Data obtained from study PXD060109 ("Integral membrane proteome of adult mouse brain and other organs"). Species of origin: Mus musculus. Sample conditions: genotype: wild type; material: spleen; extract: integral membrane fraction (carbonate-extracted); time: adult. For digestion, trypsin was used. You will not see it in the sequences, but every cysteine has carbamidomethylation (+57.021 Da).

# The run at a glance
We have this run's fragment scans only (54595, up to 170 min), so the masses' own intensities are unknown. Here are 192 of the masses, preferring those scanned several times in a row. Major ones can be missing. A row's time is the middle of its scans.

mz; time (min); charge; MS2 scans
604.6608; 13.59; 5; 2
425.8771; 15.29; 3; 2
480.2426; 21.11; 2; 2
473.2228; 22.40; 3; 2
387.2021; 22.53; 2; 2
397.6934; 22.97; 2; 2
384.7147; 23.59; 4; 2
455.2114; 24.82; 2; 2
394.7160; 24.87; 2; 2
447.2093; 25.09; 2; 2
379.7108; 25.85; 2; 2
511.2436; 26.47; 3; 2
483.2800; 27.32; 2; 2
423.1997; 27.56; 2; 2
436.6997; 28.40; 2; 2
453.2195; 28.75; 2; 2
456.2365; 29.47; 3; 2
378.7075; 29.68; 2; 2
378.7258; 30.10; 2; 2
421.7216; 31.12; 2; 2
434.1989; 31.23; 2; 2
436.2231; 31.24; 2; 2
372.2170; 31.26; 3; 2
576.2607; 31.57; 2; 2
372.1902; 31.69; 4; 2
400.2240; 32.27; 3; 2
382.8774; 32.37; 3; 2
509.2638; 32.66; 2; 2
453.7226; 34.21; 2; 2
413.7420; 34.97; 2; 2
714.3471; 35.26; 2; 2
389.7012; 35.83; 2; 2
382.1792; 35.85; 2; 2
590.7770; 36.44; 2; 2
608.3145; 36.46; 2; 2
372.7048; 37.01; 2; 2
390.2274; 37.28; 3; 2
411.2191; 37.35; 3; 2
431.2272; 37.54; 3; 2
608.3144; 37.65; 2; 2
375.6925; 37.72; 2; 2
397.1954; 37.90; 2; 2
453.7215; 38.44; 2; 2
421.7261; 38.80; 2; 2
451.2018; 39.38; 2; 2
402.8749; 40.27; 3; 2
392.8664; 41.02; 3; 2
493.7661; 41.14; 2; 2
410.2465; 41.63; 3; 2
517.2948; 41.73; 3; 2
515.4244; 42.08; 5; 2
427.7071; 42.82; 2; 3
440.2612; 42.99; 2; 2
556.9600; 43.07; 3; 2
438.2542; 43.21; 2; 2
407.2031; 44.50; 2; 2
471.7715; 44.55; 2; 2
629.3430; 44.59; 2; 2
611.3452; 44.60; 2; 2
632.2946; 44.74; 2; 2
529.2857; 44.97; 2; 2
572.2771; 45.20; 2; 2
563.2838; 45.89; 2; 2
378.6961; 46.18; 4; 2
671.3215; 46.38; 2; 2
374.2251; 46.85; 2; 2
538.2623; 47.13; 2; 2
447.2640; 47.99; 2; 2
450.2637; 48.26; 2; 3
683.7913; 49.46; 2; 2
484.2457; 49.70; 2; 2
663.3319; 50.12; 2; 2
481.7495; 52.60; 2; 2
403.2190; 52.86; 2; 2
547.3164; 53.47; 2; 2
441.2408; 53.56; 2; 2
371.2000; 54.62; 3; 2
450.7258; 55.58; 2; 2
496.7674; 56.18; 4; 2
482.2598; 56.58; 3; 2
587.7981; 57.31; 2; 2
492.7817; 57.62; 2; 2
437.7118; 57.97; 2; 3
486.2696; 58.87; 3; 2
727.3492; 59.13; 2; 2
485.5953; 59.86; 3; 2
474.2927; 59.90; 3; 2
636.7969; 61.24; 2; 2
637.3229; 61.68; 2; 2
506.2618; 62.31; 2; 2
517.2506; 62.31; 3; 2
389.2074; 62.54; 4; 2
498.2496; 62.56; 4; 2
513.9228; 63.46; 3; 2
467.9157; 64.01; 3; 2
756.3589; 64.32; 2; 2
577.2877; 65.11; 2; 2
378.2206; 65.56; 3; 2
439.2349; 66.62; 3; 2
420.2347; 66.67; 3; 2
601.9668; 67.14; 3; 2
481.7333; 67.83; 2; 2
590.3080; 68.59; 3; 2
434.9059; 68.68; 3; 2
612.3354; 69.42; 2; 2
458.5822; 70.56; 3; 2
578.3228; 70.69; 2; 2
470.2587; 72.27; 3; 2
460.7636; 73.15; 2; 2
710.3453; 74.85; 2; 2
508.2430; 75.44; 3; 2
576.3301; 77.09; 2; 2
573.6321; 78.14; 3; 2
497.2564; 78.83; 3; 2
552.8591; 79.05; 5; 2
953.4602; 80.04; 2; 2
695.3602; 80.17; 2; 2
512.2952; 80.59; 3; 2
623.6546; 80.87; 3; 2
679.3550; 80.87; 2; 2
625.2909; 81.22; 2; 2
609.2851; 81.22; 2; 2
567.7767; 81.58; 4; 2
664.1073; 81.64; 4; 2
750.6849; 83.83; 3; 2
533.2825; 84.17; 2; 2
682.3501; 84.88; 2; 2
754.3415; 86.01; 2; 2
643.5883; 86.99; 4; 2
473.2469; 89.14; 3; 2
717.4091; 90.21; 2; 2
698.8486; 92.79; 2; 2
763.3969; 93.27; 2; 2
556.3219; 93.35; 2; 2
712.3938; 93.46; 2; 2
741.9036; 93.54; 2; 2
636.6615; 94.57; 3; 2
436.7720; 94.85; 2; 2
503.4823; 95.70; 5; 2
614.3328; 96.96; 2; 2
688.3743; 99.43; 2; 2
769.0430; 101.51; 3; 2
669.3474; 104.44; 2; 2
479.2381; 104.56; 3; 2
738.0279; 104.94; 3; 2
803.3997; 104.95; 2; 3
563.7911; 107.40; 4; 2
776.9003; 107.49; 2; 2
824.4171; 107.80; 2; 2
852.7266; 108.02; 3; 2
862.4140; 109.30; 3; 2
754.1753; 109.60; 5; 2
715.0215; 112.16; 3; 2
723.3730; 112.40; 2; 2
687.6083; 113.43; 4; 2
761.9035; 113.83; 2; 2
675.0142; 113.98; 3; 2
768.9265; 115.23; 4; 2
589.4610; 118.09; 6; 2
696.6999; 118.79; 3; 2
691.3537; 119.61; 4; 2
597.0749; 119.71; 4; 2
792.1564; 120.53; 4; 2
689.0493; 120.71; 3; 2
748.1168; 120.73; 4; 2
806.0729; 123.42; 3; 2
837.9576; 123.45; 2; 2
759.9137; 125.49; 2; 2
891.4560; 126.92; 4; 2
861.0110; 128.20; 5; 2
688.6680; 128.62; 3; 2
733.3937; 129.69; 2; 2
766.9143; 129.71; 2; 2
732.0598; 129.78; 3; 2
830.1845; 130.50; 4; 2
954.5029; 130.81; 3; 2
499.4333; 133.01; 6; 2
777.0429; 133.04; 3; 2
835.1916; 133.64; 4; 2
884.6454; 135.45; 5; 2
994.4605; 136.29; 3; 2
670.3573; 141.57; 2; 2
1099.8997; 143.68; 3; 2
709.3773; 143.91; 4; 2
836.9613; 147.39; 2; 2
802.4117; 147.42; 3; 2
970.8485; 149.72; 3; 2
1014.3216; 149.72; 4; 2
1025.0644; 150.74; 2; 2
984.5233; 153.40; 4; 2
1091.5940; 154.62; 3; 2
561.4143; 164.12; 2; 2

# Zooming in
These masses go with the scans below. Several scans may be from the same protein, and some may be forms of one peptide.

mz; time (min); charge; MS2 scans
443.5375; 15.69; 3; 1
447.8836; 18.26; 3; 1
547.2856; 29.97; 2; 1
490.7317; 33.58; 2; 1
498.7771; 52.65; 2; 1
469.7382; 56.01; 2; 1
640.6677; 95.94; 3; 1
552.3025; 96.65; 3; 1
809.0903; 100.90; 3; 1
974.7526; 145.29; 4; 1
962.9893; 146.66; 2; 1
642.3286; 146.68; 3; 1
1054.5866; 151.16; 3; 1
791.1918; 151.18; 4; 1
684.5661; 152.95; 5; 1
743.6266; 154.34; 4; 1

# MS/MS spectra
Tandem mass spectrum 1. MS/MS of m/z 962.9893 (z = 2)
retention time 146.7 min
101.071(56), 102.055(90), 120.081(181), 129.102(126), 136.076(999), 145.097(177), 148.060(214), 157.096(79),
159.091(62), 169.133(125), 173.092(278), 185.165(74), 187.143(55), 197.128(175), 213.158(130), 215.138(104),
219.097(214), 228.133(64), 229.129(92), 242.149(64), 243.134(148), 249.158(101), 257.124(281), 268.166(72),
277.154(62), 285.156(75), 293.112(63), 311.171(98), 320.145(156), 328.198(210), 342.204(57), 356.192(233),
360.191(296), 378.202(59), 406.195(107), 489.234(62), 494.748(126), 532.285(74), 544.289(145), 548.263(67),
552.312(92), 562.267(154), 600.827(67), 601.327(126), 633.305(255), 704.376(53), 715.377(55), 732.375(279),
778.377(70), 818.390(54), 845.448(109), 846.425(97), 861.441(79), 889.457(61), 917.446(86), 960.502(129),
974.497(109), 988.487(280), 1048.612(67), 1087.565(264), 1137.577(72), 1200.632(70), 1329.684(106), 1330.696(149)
Peak identities: 136.08 is Y immonium | 360.19 is internal PVY | 257.12 is internal GAGA | 988.49 is b(11) | 1087.57 is b(12) | 633.31 is internal PVYMAA | 356.19 is b(5) | 148.06 is y(1) | 219.10 is y(2) | 328.20 is a(5) | 320.15 is y(3) | 562.27 is internal PVYMA | 1330.70 is b(14) 13C | 960.50 is a(11) | 129.10 is a(2) | 406.20 is internal LEY | 1329.68 is b(14) | 846.43 is b(9) | 552.31 is b(7) | 102.06 is E immonium | 917.45 is b(10) | 157.10 is b(2) | 285.16 is b(4) | 268.17 is internal APV | 1200.63 is b(13) | 228.13 is b(3) | 242.15 is internal AAV | 889.46 is a(10) | 378.20 is internal YLT | 342.20 is internal VLE | 715.38 is b(8)
Proposed peptide: VGAGAPVYMAAVLEYLTAE (99%)

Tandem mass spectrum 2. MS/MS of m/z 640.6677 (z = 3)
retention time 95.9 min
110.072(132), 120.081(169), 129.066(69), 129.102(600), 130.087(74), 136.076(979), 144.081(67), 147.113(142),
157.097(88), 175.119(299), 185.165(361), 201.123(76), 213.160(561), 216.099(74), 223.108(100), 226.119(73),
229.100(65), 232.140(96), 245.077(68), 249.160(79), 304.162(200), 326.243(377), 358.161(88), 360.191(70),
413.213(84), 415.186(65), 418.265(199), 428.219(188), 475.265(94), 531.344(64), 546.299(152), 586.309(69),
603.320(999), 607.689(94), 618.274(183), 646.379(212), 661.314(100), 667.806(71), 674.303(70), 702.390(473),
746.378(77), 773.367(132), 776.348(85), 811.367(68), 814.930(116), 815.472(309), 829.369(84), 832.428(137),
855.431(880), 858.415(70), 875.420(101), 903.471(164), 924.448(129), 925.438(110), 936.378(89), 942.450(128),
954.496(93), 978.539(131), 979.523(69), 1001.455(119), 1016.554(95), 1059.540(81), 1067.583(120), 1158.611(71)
Peak identities: 603.32 is y(6) | 136.08 is Y immonium | 702.39 is y(7) | 815.47 is y(8) | 175.12 is y(1) | 546.30 is y(5) | 978.54 is y(9) | 924.45 is b(8)-H2O | 942.45 is b(8) | 475.27 is y(4) | 829.37 is b(7) | 216.10 is internal GAS | 811.37 is b(7)-H2O
Proposed peptide: ETLENQNLYLVGASNVR (99%)

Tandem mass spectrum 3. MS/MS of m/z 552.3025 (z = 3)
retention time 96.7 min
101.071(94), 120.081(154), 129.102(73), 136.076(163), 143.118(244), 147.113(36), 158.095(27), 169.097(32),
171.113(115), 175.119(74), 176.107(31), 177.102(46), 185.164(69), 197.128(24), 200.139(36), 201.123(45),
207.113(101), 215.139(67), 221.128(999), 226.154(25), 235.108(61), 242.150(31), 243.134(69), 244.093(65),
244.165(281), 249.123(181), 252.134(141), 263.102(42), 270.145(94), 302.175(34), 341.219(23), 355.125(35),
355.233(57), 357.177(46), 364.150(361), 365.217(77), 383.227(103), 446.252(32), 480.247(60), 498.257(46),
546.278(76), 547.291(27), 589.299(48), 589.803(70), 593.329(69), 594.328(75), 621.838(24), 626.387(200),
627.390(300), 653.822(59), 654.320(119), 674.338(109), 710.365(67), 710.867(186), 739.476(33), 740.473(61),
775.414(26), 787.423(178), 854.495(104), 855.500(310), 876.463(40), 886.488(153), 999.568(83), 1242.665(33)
Peak identities: 143.12 is a(2) | 787.42 is y(6) | 136.08 is Y immonium | 886.49 is y(7) | 171.11 is b(2) | 674.34 is y(5) | 101.07 is Q immonium | 999.57 is y(8) | 546.28 is y(4) | 175.12 is y(1) | 1242.67 is y(11) | 158.10 is y(1)-NH3 | 621.84 is y(11)++
Proposed peptide: AVLEDGALVLQYHAR (99%)

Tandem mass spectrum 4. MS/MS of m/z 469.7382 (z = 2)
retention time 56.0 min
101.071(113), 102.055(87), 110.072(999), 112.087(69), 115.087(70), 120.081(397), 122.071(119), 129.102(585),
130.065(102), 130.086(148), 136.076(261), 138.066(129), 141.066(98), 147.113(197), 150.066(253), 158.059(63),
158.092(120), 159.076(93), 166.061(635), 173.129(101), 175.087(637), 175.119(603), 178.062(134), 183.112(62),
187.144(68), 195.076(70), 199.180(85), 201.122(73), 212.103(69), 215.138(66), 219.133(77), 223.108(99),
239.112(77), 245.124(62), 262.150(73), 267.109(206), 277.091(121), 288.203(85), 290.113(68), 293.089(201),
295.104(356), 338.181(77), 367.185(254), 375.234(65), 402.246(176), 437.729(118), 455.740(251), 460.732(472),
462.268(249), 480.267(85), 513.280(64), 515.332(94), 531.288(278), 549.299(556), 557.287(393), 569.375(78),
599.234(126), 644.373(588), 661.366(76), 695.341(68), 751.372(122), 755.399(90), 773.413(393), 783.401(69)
Peak identities: 110.07 is H immonium | 166.06 is b(1) | 175.12 is y(1) | 644.37 is y(5) | 460.73 is precursor-H2O++ | 773.41 is y(6) | 295.10 is b(2) | 531.29 is y(4) | 267.11 is a(2) | 402.25 is y(3) | 138.07 is a(1) | 277.09 is b(2)-H2O | 158.09 is y(1)-NH3 | 755.40 is y(6)-H2O | 102.06 is E immonium | 288.20 is y(2) | 112.09 is R-NH3 immonium | 513.28 is y(4)-H2O
Proposed peptide: (+27.99)-HELENLR (85%)

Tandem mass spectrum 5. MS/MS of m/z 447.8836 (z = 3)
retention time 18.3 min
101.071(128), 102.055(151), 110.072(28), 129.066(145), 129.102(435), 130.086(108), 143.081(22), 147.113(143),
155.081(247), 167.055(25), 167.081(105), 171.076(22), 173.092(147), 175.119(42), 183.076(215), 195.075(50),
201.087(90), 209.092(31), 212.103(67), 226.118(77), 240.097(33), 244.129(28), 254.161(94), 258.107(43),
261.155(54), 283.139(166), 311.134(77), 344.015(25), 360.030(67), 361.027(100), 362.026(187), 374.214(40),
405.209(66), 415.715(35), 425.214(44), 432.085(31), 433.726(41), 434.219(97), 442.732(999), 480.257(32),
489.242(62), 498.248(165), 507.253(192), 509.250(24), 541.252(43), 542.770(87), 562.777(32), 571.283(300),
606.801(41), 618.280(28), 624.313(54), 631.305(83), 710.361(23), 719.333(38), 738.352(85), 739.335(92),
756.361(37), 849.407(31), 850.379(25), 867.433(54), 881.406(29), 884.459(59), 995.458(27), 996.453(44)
Peak identities: 442.73 is y(8)++ | 129.10 is y(1)-H2O | 571.28 is y(11)++ | 183.08 is b(2)-H2O | 507.25 is y(9)++ | 498.25 is y(9)-H2O++ | 102.06 is a(1) | 173.09 is a(2) | 129.07 is internal AG | 147.11 is y(1) | 101.07 is internal AG-CO | 130.09 is y(1)-NH3 | 434.22 is y(8)-NH3++ | 254.16 is internal PR | 201.09 is b(2) | 542.77 is y(10)++ | 631.31 is y(6) | 311.13 is b(4)-H2O | 405.21 is y(4) | 884.46 is y(8) | 624.31 is internal PRPESG | 261.16 is y(2) | 867.43 is y(8)-NH3 | 258.11 is b(3) | 541.25 is b(11)++ | 606.80 is y(12)++ | 433.73 is y(8)-H2O++ | 240.10 is b(3)-H2O | 480.26 is internal EPRP | 244.13 is y(2)-NH3
Proposed peptide: EAGAEPRPESGNK (99%)
Probable co-eluting peptide: EMSM(+15.99)KTEDAQR, charge 3, m/z 447.86; its peaks: 175.12 is y(1) | 374.21 is y(3) | 489.24 is y(4) | 618.28 is y(5) | 719.33 is y(6)

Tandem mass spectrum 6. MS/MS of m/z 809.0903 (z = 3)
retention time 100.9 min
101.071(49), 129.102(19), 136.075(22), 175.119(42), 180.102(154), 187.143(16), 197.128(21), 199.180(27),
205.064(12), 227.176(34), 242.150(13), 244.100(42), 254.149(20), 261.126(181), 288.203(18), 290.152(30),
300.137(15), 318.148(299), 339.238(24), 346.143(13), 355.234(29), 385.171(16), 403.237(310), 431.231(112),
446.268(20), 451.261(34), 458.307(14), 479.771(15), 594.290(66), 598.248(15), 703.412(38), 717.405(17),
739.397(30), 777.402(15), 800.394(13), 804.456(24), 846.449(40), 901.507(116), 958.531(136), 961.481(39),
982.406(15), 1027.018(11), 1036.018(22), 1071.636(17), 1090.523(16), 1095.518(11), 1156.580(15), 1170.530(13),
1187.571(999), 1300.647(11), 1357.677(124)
Peak identities: 958.53 is y(10) | 901.51 is y(9) | 101.07 is Q immonium | 175.12 is y(1) | 703.41 is y(7) | 451.26 is y(9)++ | 227.18 is b(2) | 739.40 is b(7) | 355.23 is b(3) | 199.18 is a(2) | 804.46 is y(8) | 1036.02 is y(22)++ | 446.27 is y(4) | 288.20 is y(2) | 1156.58 is y(24)++ | 479.77 is y(10)++ | 1027.02 is y(22)-H2O++ | 1095.52 is b(11)
Proposed peptide: LLQPGTEPDSGTGTLGPTGSLGTLR (99%)
Probable co-eluting peptide: IM(+15.99)GIPEDEQMGLLR, charge 2, m/z 809.40; its peaks: 261.13 is b(2) | 318.15 is b(3) | 431.23 is b(4) | 458.31 is y(4) | 717.41 is y(6) | 846.45 is y(7) | 961.48 is y(8) | 1090.52 is y(9) | 1187.57 is y(10) | 1357.68 is y(12)

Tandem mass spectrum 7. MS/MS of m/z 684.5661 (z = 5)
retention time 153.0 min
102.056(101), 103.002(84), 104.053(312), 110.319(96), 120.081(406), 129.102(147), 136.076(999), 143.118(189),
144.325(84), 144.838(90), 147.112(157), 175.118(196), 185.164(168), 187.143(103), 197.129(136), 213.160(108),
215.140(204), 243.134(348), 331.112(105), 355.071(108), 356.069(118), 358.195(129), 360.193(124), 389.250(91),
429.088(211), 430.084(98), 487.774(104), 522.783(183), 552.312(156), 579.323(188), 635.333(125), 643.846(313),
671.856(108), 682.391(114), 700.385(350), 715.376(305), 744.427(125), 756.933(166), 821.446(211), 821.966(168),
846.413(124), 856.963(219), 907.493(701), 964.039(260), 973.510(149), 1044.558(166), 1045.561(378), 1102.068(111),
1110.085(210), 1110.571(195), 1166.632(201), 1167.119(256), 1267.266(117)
Compared with scan 1, the neutral mass is about 1493.83 Da heavier. Recurring here: scan 1's b(7), b(8) and b(9).
Peak identities: 136.08 is Y immonium | 907.49 is y(17)++ | 1045.56 is y(19)++ | 700.39 is y(13)++ | 243.13 is internal LE | 643.85 is y(12)++ | 104.05 is M immonium | 715.38 is b(8) | 964.04 is y(18)++ | 856.96 is y(16)++ | 821.45 is y(15)++ | 1110.09 is y(20)++ | 215.14 is internal LT | 1166.63 is y(21)++ | 579.32 is y(11)++ | 522.78 is y(10)++ | 185.16 is internal VL-CO | 1044.56 is y(10) | 756.93 is y(14)++ | 147.11 is y(1) | 552.31 is b(7) | 973.51 is y(9) | 129.10 is a(2) | 197.13 is internal PV | 635.33 is y(12)-NH3++ | 360.19 is internal PVY | 846.41 is b(9) | 213.16 is internal VL | 187.14 is internal LT-CO | 102.06 is E immonium | 389.25 is y(3)
Proposed peptide: VGAGAPVYMAAVLEYLTAEILELAGNAARDNKK (99%)

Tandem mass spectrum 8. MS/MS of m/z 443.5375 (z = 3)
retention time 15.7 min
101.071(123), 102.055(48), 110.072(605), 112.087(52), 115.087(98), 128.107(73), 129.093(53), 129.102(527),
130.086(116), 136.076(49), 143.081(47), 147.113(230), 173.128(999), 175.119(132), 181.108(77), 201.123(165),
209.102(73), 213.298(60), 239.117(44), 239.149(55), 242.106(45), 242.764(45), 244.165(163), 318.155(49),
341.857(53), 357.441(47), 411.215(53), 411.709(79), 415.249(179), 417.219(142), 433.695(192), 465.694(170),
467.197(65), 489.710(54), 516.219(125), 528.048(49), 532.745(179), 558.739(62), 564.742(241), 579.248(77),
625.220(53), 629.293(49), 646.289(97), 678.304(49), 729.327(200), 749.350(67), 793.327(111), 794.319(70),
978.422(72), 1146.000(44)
Peak identities: 173.13 is a(2) | 110.07 is H immonium | 564.74 is y(9)++ | 729.33 is y(6)-CH4SO | 433.70 is y(7)-CH4SO++ | 532.75 is y(9)-CH4SO++ | 465.69 is y(7)++ | 201.12 is b(2) | 417.22 is y(3) | 175.12 is y(1) | 516.22 is y(8)++ | 101.07 is Q immonium | 793.33 is y(6) | 646.29 is y(5) | 112.09 is R-NH3 immonium
Proposed peptide: TVPTHM(+15.99)NDQNR (99%)

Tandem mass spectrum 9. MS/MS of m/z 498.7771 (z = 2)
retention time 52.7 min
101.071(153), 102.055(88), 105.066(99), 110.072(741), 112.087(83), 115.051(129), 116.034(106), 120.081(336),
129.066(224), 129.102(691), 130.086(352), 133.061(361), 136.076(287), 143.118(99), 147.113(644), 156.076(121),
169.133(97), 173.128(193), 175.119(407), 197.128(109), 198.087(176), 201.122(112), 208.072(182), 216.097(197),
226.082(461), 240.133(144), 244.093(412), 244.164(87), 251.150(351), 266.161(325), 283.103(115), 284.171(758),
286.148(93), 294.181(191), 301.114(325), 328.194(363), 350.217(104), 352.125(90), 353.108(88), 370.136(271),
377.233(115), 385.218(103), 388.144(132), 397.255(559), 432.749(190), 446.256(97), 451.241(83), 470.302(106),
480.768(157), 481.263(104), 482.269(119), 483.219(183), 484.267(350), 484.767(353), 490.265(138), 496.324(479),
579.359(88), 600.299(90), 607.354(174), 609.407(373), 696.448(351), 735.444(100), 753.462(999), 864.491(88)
Peak identities: 753.46 is y(7) | 284.17 is y(2) | 110.07 is H immonium | 129.10 is y(1)-H2O | 147.11 is y(1) | 397.26 is y(3) | 496.32 is y(4) | 226.08 is b(2)-H2O | 244.09 is b(2) | 609.41 is y(5) | 130.09 is y(1)-NH3 | 251.15 is internal LH | 266.16 is y(2)-H2O | 301.11 is b(3) | 370.14 is b(4)-H2O | 216.10 is a(2) | 173.13 is internal SL-CO | 432.75 is y(8)-NH3++ | 483.22 is b(5)-H2O | 101.07 is Q immonium | 490.27 is precursor-NH3++ | 388.14 is b(4) | 377.23 is y(7)++ | 283.10 is b(3)-H2O | 201.12 is internal SL | 116.03 is b(1) | 350.22 is internal VLH | 735.44 is y(7)-H2O | 600.30 is b(6) | 864.49 is y(8)-NH3
Proposed peptide: (+27.99)-SQGSLVLHK (90%)

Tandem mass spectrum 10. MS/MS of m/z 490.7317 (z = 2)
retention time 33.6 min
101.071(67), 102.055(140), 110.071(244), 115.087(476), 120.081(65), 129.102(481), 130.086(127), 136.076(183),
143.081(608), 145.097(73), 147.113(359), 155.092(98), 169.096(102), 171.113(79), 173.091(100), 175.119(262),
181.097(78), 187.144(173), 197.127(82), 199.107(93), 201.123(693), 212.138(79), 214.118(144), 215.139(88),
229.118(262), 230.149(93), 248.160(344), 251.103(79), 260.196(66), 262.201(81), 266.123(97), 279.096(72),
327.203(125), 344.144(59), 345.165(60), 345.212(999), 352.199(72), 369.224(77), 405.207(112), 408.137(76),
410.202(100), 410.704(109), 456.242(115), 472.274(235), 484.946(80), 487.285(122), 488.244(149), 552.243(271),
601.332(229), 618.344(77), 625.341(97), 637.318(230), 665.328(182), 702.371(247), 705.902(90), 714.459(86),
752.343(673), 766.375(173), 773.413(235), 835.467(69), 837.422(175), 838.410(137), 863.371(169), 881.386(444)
Peak identities: 345.21 is y(3) | 201.12 is a(2) | 752.34 is y(6) | 129.10 is y(1)-H2O | 881.39 is y(7) | 147.11 is y(1) | 248.16 is y(2) | 229.12 is b(2) | 637.32 is y(5) | 136.08 is Y immonium | 863.37 is y(7)-H2O | 102.06 is E immonium | 130.09 is y(1)-NH3 | 327.20 is y(3)-H2O | 456.24 is y(4)-H2O | 230.15 is y(2)-H2O | 199.11 is internal PT | 171.11 is internal PT-CO | 251.10 is internal DY-CO | 181.10 is internal PT-H2O | 408.14 is internal EDY | 279.10 is internal DY | 344.14 is b(3)
Proposed peptide: VEDYEPTK (99%)

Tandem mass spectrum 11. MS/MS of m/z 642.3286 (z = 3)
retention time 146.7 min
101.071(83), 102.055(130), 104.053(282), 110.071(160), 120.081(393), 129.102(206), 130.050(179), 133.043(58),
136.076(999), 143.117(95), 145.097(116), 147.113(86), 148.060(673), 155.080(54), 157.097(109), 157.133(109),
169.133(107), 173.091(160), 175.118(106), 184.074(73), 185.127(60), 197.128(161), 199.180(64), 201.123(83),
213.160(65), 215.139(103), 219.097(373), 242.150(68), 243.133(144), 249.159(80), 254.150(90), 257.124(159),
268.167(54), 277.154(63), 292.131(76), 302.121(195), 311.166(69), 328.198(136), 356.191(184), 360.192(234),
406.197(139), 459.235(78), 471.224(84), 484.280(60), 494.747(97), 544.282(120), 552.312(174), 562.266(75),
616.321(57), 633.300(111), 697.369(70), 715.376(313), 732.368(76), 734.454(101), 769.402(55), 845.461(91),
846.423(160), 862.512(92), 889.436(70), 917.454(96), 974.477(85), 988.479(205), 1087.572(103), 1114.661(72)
Same neutral mass as scan 1, at another charge and at about the same time. Recurring here: scan 1's b(2), b(5), b(7), b(8), b(9), b(10), y(1) and y(2).
Peak identities: 136.08 is Y immonium | 148.06 is y(1) | 219.10 is y(2) | 715.38 is b(8) | 104.05 is M immonium | 360.19 is internal PVY | 129.10 is a(2) | 356.19 is b(5) | 130.05 is y(1)-H2O | 552.31 is b(7) | 197.13 is internal PV | 846.42 is b(9) | 173.09 is internal TA | 257.12 is internal GAGA | 243.13 is internal LE | 406.20 is internal LEY | 328.20 is a(5) | 102.06 is E immonium | 145.10 is internal TA-CO | 157.10 is b(2) | 169.13 is internal PV-CO | 215.14 is internal LT | 917.45 is b(10) | 249.16 is internal YL-CO | 562.27 is internal PVYMA | 697.37 is b(8)-H2O | 242.15 is internal AAV | 213.16 is internal VL | 277.15 is internal YL | 268.17 is internal APV | 155.08 is internal TA-H2O
Proposed peptide: VGAGAPVYMAAVLEYLTAE (99%)

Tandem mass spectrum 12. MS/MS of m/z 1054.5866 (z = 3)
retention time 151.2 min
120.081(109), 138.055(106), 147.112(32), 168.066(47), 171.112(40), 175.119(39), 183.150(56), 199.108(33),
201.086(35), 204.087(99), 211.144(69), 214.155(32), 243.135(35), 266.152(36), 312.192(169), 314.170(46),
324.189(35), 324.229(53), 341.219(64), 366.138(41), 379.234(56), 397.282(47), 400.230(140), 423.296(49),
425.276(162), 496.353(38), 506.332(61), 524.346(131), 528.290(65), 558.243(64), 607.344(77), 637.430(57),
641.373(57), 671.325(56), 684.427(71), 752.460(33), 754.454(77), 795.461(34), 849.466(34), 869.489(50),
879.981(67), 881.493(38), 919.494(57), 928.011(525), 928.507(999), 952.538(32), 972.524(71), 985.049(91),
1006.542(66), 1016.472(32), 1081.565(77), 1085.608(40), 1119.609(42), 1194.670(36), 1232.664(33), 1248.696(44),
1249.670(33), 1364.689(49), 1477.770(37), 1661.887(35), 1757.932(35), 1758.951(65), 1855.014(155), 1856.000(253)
Peak identities: 928.51 is y(16)++ 13C | 928.01 is y(16)++ | 312.19 is b(3) | 425.28 is b(4) | 1855.01 is y(16) | 400.23 is y(3) | 524.35 is b(5) | 1081.57 is b(10) | 754.45 is y(6) | 607.34 is internal PPALLD | 1006.54 is y(8) | 528.29 is y(4) | 506.33 is b(5)-H2O | 637.43 is b(6) | 919.49 is y(16)-NH3++ | 641.37 is y(5) | 379.23 is internal LPPA | 324.23 is internal PLL | 869.49 is y(7) | 423.30 is internal PLLV | 397.28 is a(4) | 314.17 is internal AEL | 1119.61 is y(9) | 171.11 is a(2) | 175.12 is y(1) | 881.49 is b(8) | 496.35 is a(5) | 266.15 is internal PPA | 1194.67 is b(11) | 1757.93 is y(15) | 199.11 is b(2) | 752.46 is b(7) | 952.54 is b(9)
Proposed peptide: TPLLVLDEAELLPPALLDELHDLLQPQR (99%)
Probable co-eluting peptide: QLVLSTGYLSDNIFTHFVSSFIAGGCATFLCQPLDVLK, charge 4, m/z 1055.54; its peaks: 147.11 is y(1) | 341.22 is b(3) | 684.43 is y(6) | 972.52 is y(8) | 1085.61 is y(9) | 1232.66 is y(10)

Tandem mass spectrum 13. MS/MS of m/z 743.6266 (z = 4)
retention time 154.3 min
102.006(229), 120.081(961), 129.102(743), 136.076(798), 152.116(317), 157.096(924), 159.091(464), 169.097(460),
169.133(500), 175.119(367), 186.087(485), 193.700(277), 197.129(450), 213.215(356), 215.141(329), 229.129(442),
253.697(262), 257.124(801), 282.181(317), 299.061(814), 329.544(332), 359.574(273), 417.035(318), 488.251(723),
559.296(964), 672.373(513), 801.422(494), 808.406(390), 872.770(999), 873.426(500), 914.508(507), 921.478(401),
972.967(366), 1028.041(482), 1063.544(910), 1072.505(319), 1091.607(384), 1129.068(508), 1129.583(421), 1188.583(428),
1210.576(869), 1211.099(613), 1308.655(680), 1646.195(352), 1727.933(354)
Peak identities: 559.30 is y(6) | 157.10 is b(2) | 1063.54 is y(20)++ | 1210.58 is y(22)++ | 257.12 is internal NAA | 136.08 is Y immonium | 129.10 is a(2) | 488.25 is y(5) | 1308.66 is y(24)++ | 672.37 is y(7) | 1129.07 is y(21)++ | 914.51 is y(9) | 169.13 is internal PV-CO | 801.42 is y(8) | 186.09 is internal NA | 1028.04 is y(19)++ | 169.10 is internal AP | 197.13 is internal PV | 229.13 is y(2)-NH3 | 175.12 is y(1) | 215.14 is internal LT
Proposed peptide: VGAGAPVYMAAVLEYLTAEILELAGNAAR with a calcium ion in place of two protons (+37.947 Da) (unlocalised) (40%)

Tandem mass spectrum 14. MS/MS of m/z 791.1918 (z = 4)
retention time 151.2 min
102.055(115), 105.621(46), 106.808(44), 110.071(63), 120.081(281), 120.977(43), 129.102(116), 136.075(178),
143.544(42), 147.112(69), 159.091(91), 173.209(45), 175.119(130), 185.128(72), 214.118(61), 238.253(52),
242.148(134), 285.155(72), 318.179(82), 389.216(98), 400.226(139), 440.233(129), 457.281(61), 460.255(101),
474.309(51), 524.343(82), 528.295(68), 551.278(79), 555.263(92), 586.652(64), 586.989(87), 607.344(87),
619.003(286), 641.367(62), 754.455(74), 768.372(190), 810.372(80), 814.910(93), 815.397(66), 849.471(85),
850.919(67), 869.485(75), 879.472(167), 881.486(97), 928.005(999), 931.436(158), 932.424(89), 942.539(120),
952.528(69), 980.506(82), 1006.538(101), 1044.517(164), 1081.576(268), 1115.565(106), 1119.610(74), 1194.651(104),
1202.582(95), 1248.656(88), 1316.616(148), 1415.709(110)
Same neutral mass as scan 12, in a different charge state and at about the same time. The peaks in common include that scan's y(3), y(4), y(5), y(6), y(7), y(8), y(9) and y(16)++.
Peak identities: 928.01 is y(16)++ | 619.00 is y(16)+++ | 1081.58 is b(10) | 879.47 is y(15)++ | 400.23 is y(3) | 242.15 is internal LQ | 175.12 is y(1) | 102.06 is E immonium | 1194.65 is b(11) | 1006.54 is y(8) | 881.49 is b(8) | 1248.66 is y(10) | 607.34 is internal PPALLD | 586.99 is y(15)+++ 13C | 524.34 is b(5) | 869.49 is y(7) | 1119.61 is y(9) | 754.46 is y(6) | 185.13 is internal AL | 952.53 is b(9) | 528.30 is y(4) | 586.65 is y(15)+++ | 110.07 is H immonium | 641.37 is y(5)
Proposed peptide: TPLLVLDEAELLPPALLDELHDLLQPQR (99%)

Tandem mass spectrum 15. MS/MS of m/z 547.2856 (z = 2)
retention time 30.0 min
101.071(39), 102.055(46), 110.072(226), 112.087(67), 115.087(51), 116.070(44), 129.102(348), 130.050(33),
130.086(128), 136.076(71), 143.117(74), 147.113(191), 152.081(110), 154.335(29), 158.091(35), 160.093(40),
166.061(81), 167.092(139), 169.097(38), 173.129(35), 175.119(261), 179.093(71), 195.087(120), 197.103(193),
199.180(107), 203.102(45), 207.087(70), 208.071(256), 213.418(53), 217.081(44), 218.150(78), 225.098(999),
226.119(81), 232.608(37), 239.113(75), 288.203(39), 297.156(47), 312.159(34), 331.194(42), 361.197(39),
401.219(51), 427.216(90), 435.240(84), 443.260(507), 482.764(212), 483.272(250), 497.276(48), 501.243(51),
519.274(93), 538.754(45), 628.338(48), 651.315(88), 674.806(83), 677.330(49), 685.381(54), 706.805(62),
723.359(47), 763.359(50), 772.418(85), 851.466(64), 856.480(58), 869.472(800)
Peak identities: 225.10 is b(2) | 869.47 is y(8) | 443.26 is y(4) | 129.10 is y(1)-H2O | 110.07 is H immonium | 197.10 is a(2) | 147.11 is y(1) | 130.09 is y(1)-NH3 | 427.22 is internal PSLE | 651.32 is b(6) | 772.42 is y(7) | 435.24 is y(8)++ | 226.12 is internal PQ | 218.15 is y(2) | 207.09 is b(2)-H2O | 851.47 is y(8)-H2O | 685.38 is y(6) | 297.16 is internal PQA | 102.06 is E immonium | 101.07 is Q immonium
Proposed peptide: SHPSLEPQAK (99%)

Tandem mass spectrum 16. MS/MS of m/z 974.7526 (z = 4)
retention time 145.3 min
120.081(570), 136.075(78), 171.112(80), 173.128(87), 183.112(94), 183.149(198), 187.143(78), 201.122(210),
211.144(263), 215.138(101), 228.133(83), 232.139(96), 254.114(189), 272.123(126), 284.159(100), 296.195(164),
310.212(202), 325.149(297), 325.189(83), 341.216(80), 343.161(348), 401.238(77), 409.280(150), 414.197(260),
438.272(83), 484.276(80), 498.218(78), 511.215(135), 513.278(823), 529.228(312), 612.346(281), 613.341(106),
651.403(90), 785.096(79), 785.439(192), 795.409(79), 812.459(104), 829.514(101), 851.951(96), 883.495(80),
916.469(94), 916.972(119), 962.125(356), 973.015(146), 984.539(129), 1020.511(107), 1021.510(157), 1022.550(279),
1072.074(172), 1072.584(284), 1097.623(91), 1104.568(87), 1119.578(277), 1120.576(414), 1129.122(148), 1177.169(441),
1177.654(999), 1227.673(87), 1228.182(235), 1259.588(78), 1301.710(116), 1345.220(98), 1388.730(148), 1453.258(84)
Peak identities: none made
Proposed peptide: unknown

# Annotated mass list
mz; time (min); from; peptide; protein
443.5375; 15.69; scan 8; TVPTHM(+15.99)NDQNR; Alg9
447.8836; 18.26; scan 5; EAGAEPRPESGNK; Alg9
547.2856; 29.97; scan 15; SHPSLEPQAK; Tor4a
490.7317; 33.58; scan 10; VEDYEPTK; Ralb (or a close relative)
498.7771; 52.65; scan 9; (+27.99)-SQGSLVLHK; Ralb
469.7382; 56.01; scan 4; (+27.99)-HELENLR; Ano10 (or a close relative)
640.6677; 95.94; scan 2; ETLENQNLYLVGASNVR; Ano10
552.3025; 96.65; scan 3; AVLEDGALVLQYHAR; Tor4a
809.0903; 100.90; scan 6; LLQPGTEPDSGTGTLGPTGSLGTLR; Tor4a
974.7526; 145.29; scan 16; unknown; -
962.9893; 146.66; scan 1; VGAGAPVYMAAVLEYLTAE; Hist2h2aa1 (or a close relative)
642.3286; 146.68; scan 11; VGAGAPVYMAAVLEYLTAE; Hist2h2aa1 (or a close relative)
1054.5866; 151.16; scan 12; TPLLVLDEAELLPPALLDELHDLLQPQR; Tor4a
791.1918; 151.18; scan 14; TPLLVLDEAELLPPALLDELHDLLQPQR; Tor4a
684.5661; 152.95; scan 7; VGAGAPVYMAAVLEYLTAEILELAGNAARDNKK; Hist2h2aa1 (or a close relative)
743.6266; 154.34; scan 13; VGAGAPVYMAAVLEYLTAEILELAGNAAR and a calcium ion in place of two protons (+37.947 Da), position not fixed by the fragments (only a guess); Hist2h2aa1 (or a close relative), if the peptide is right

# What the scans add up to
- Scans 1, 7 and 11: 2 peptides of Histone H2A type 2-A (Hist2h2aa1, Q6GSS7). These scans cover residues 44-76 of its 130 residues. Each could also come from a close relative. Scan 13 may belong here too.
- Scans 2 and 4: 2 peptides of Anoctamin-10 (Ano10, Q8BH79). These scans cover residues 62-78 and 130-136 of its 659 residues. 1 of the peptides could also come from a close relative.
- Scans 3, 6, 12, 14 and 15: 4 peptides of Torsin-4A (Tor4a, Q8BH02). These scans cover residues 4-13, 39-63, 208-222 and 255-282 of its 426 residues.
- Scans 5 and 8: 2 peptides of Alpha-1,2-mannosyltransferase ALG9 (Alg9, Q8VDI9). These scans cover residues 37-49 and 511-521 of its 611 residues.
- Scans 9 and 10: 2 peptides of Ras-related protein Ral-B (Ralb, Q9JIW9). These scans cover residues 8-16 and 40-47 of its 206 residues. 1 of the peptides could also come from a close relative.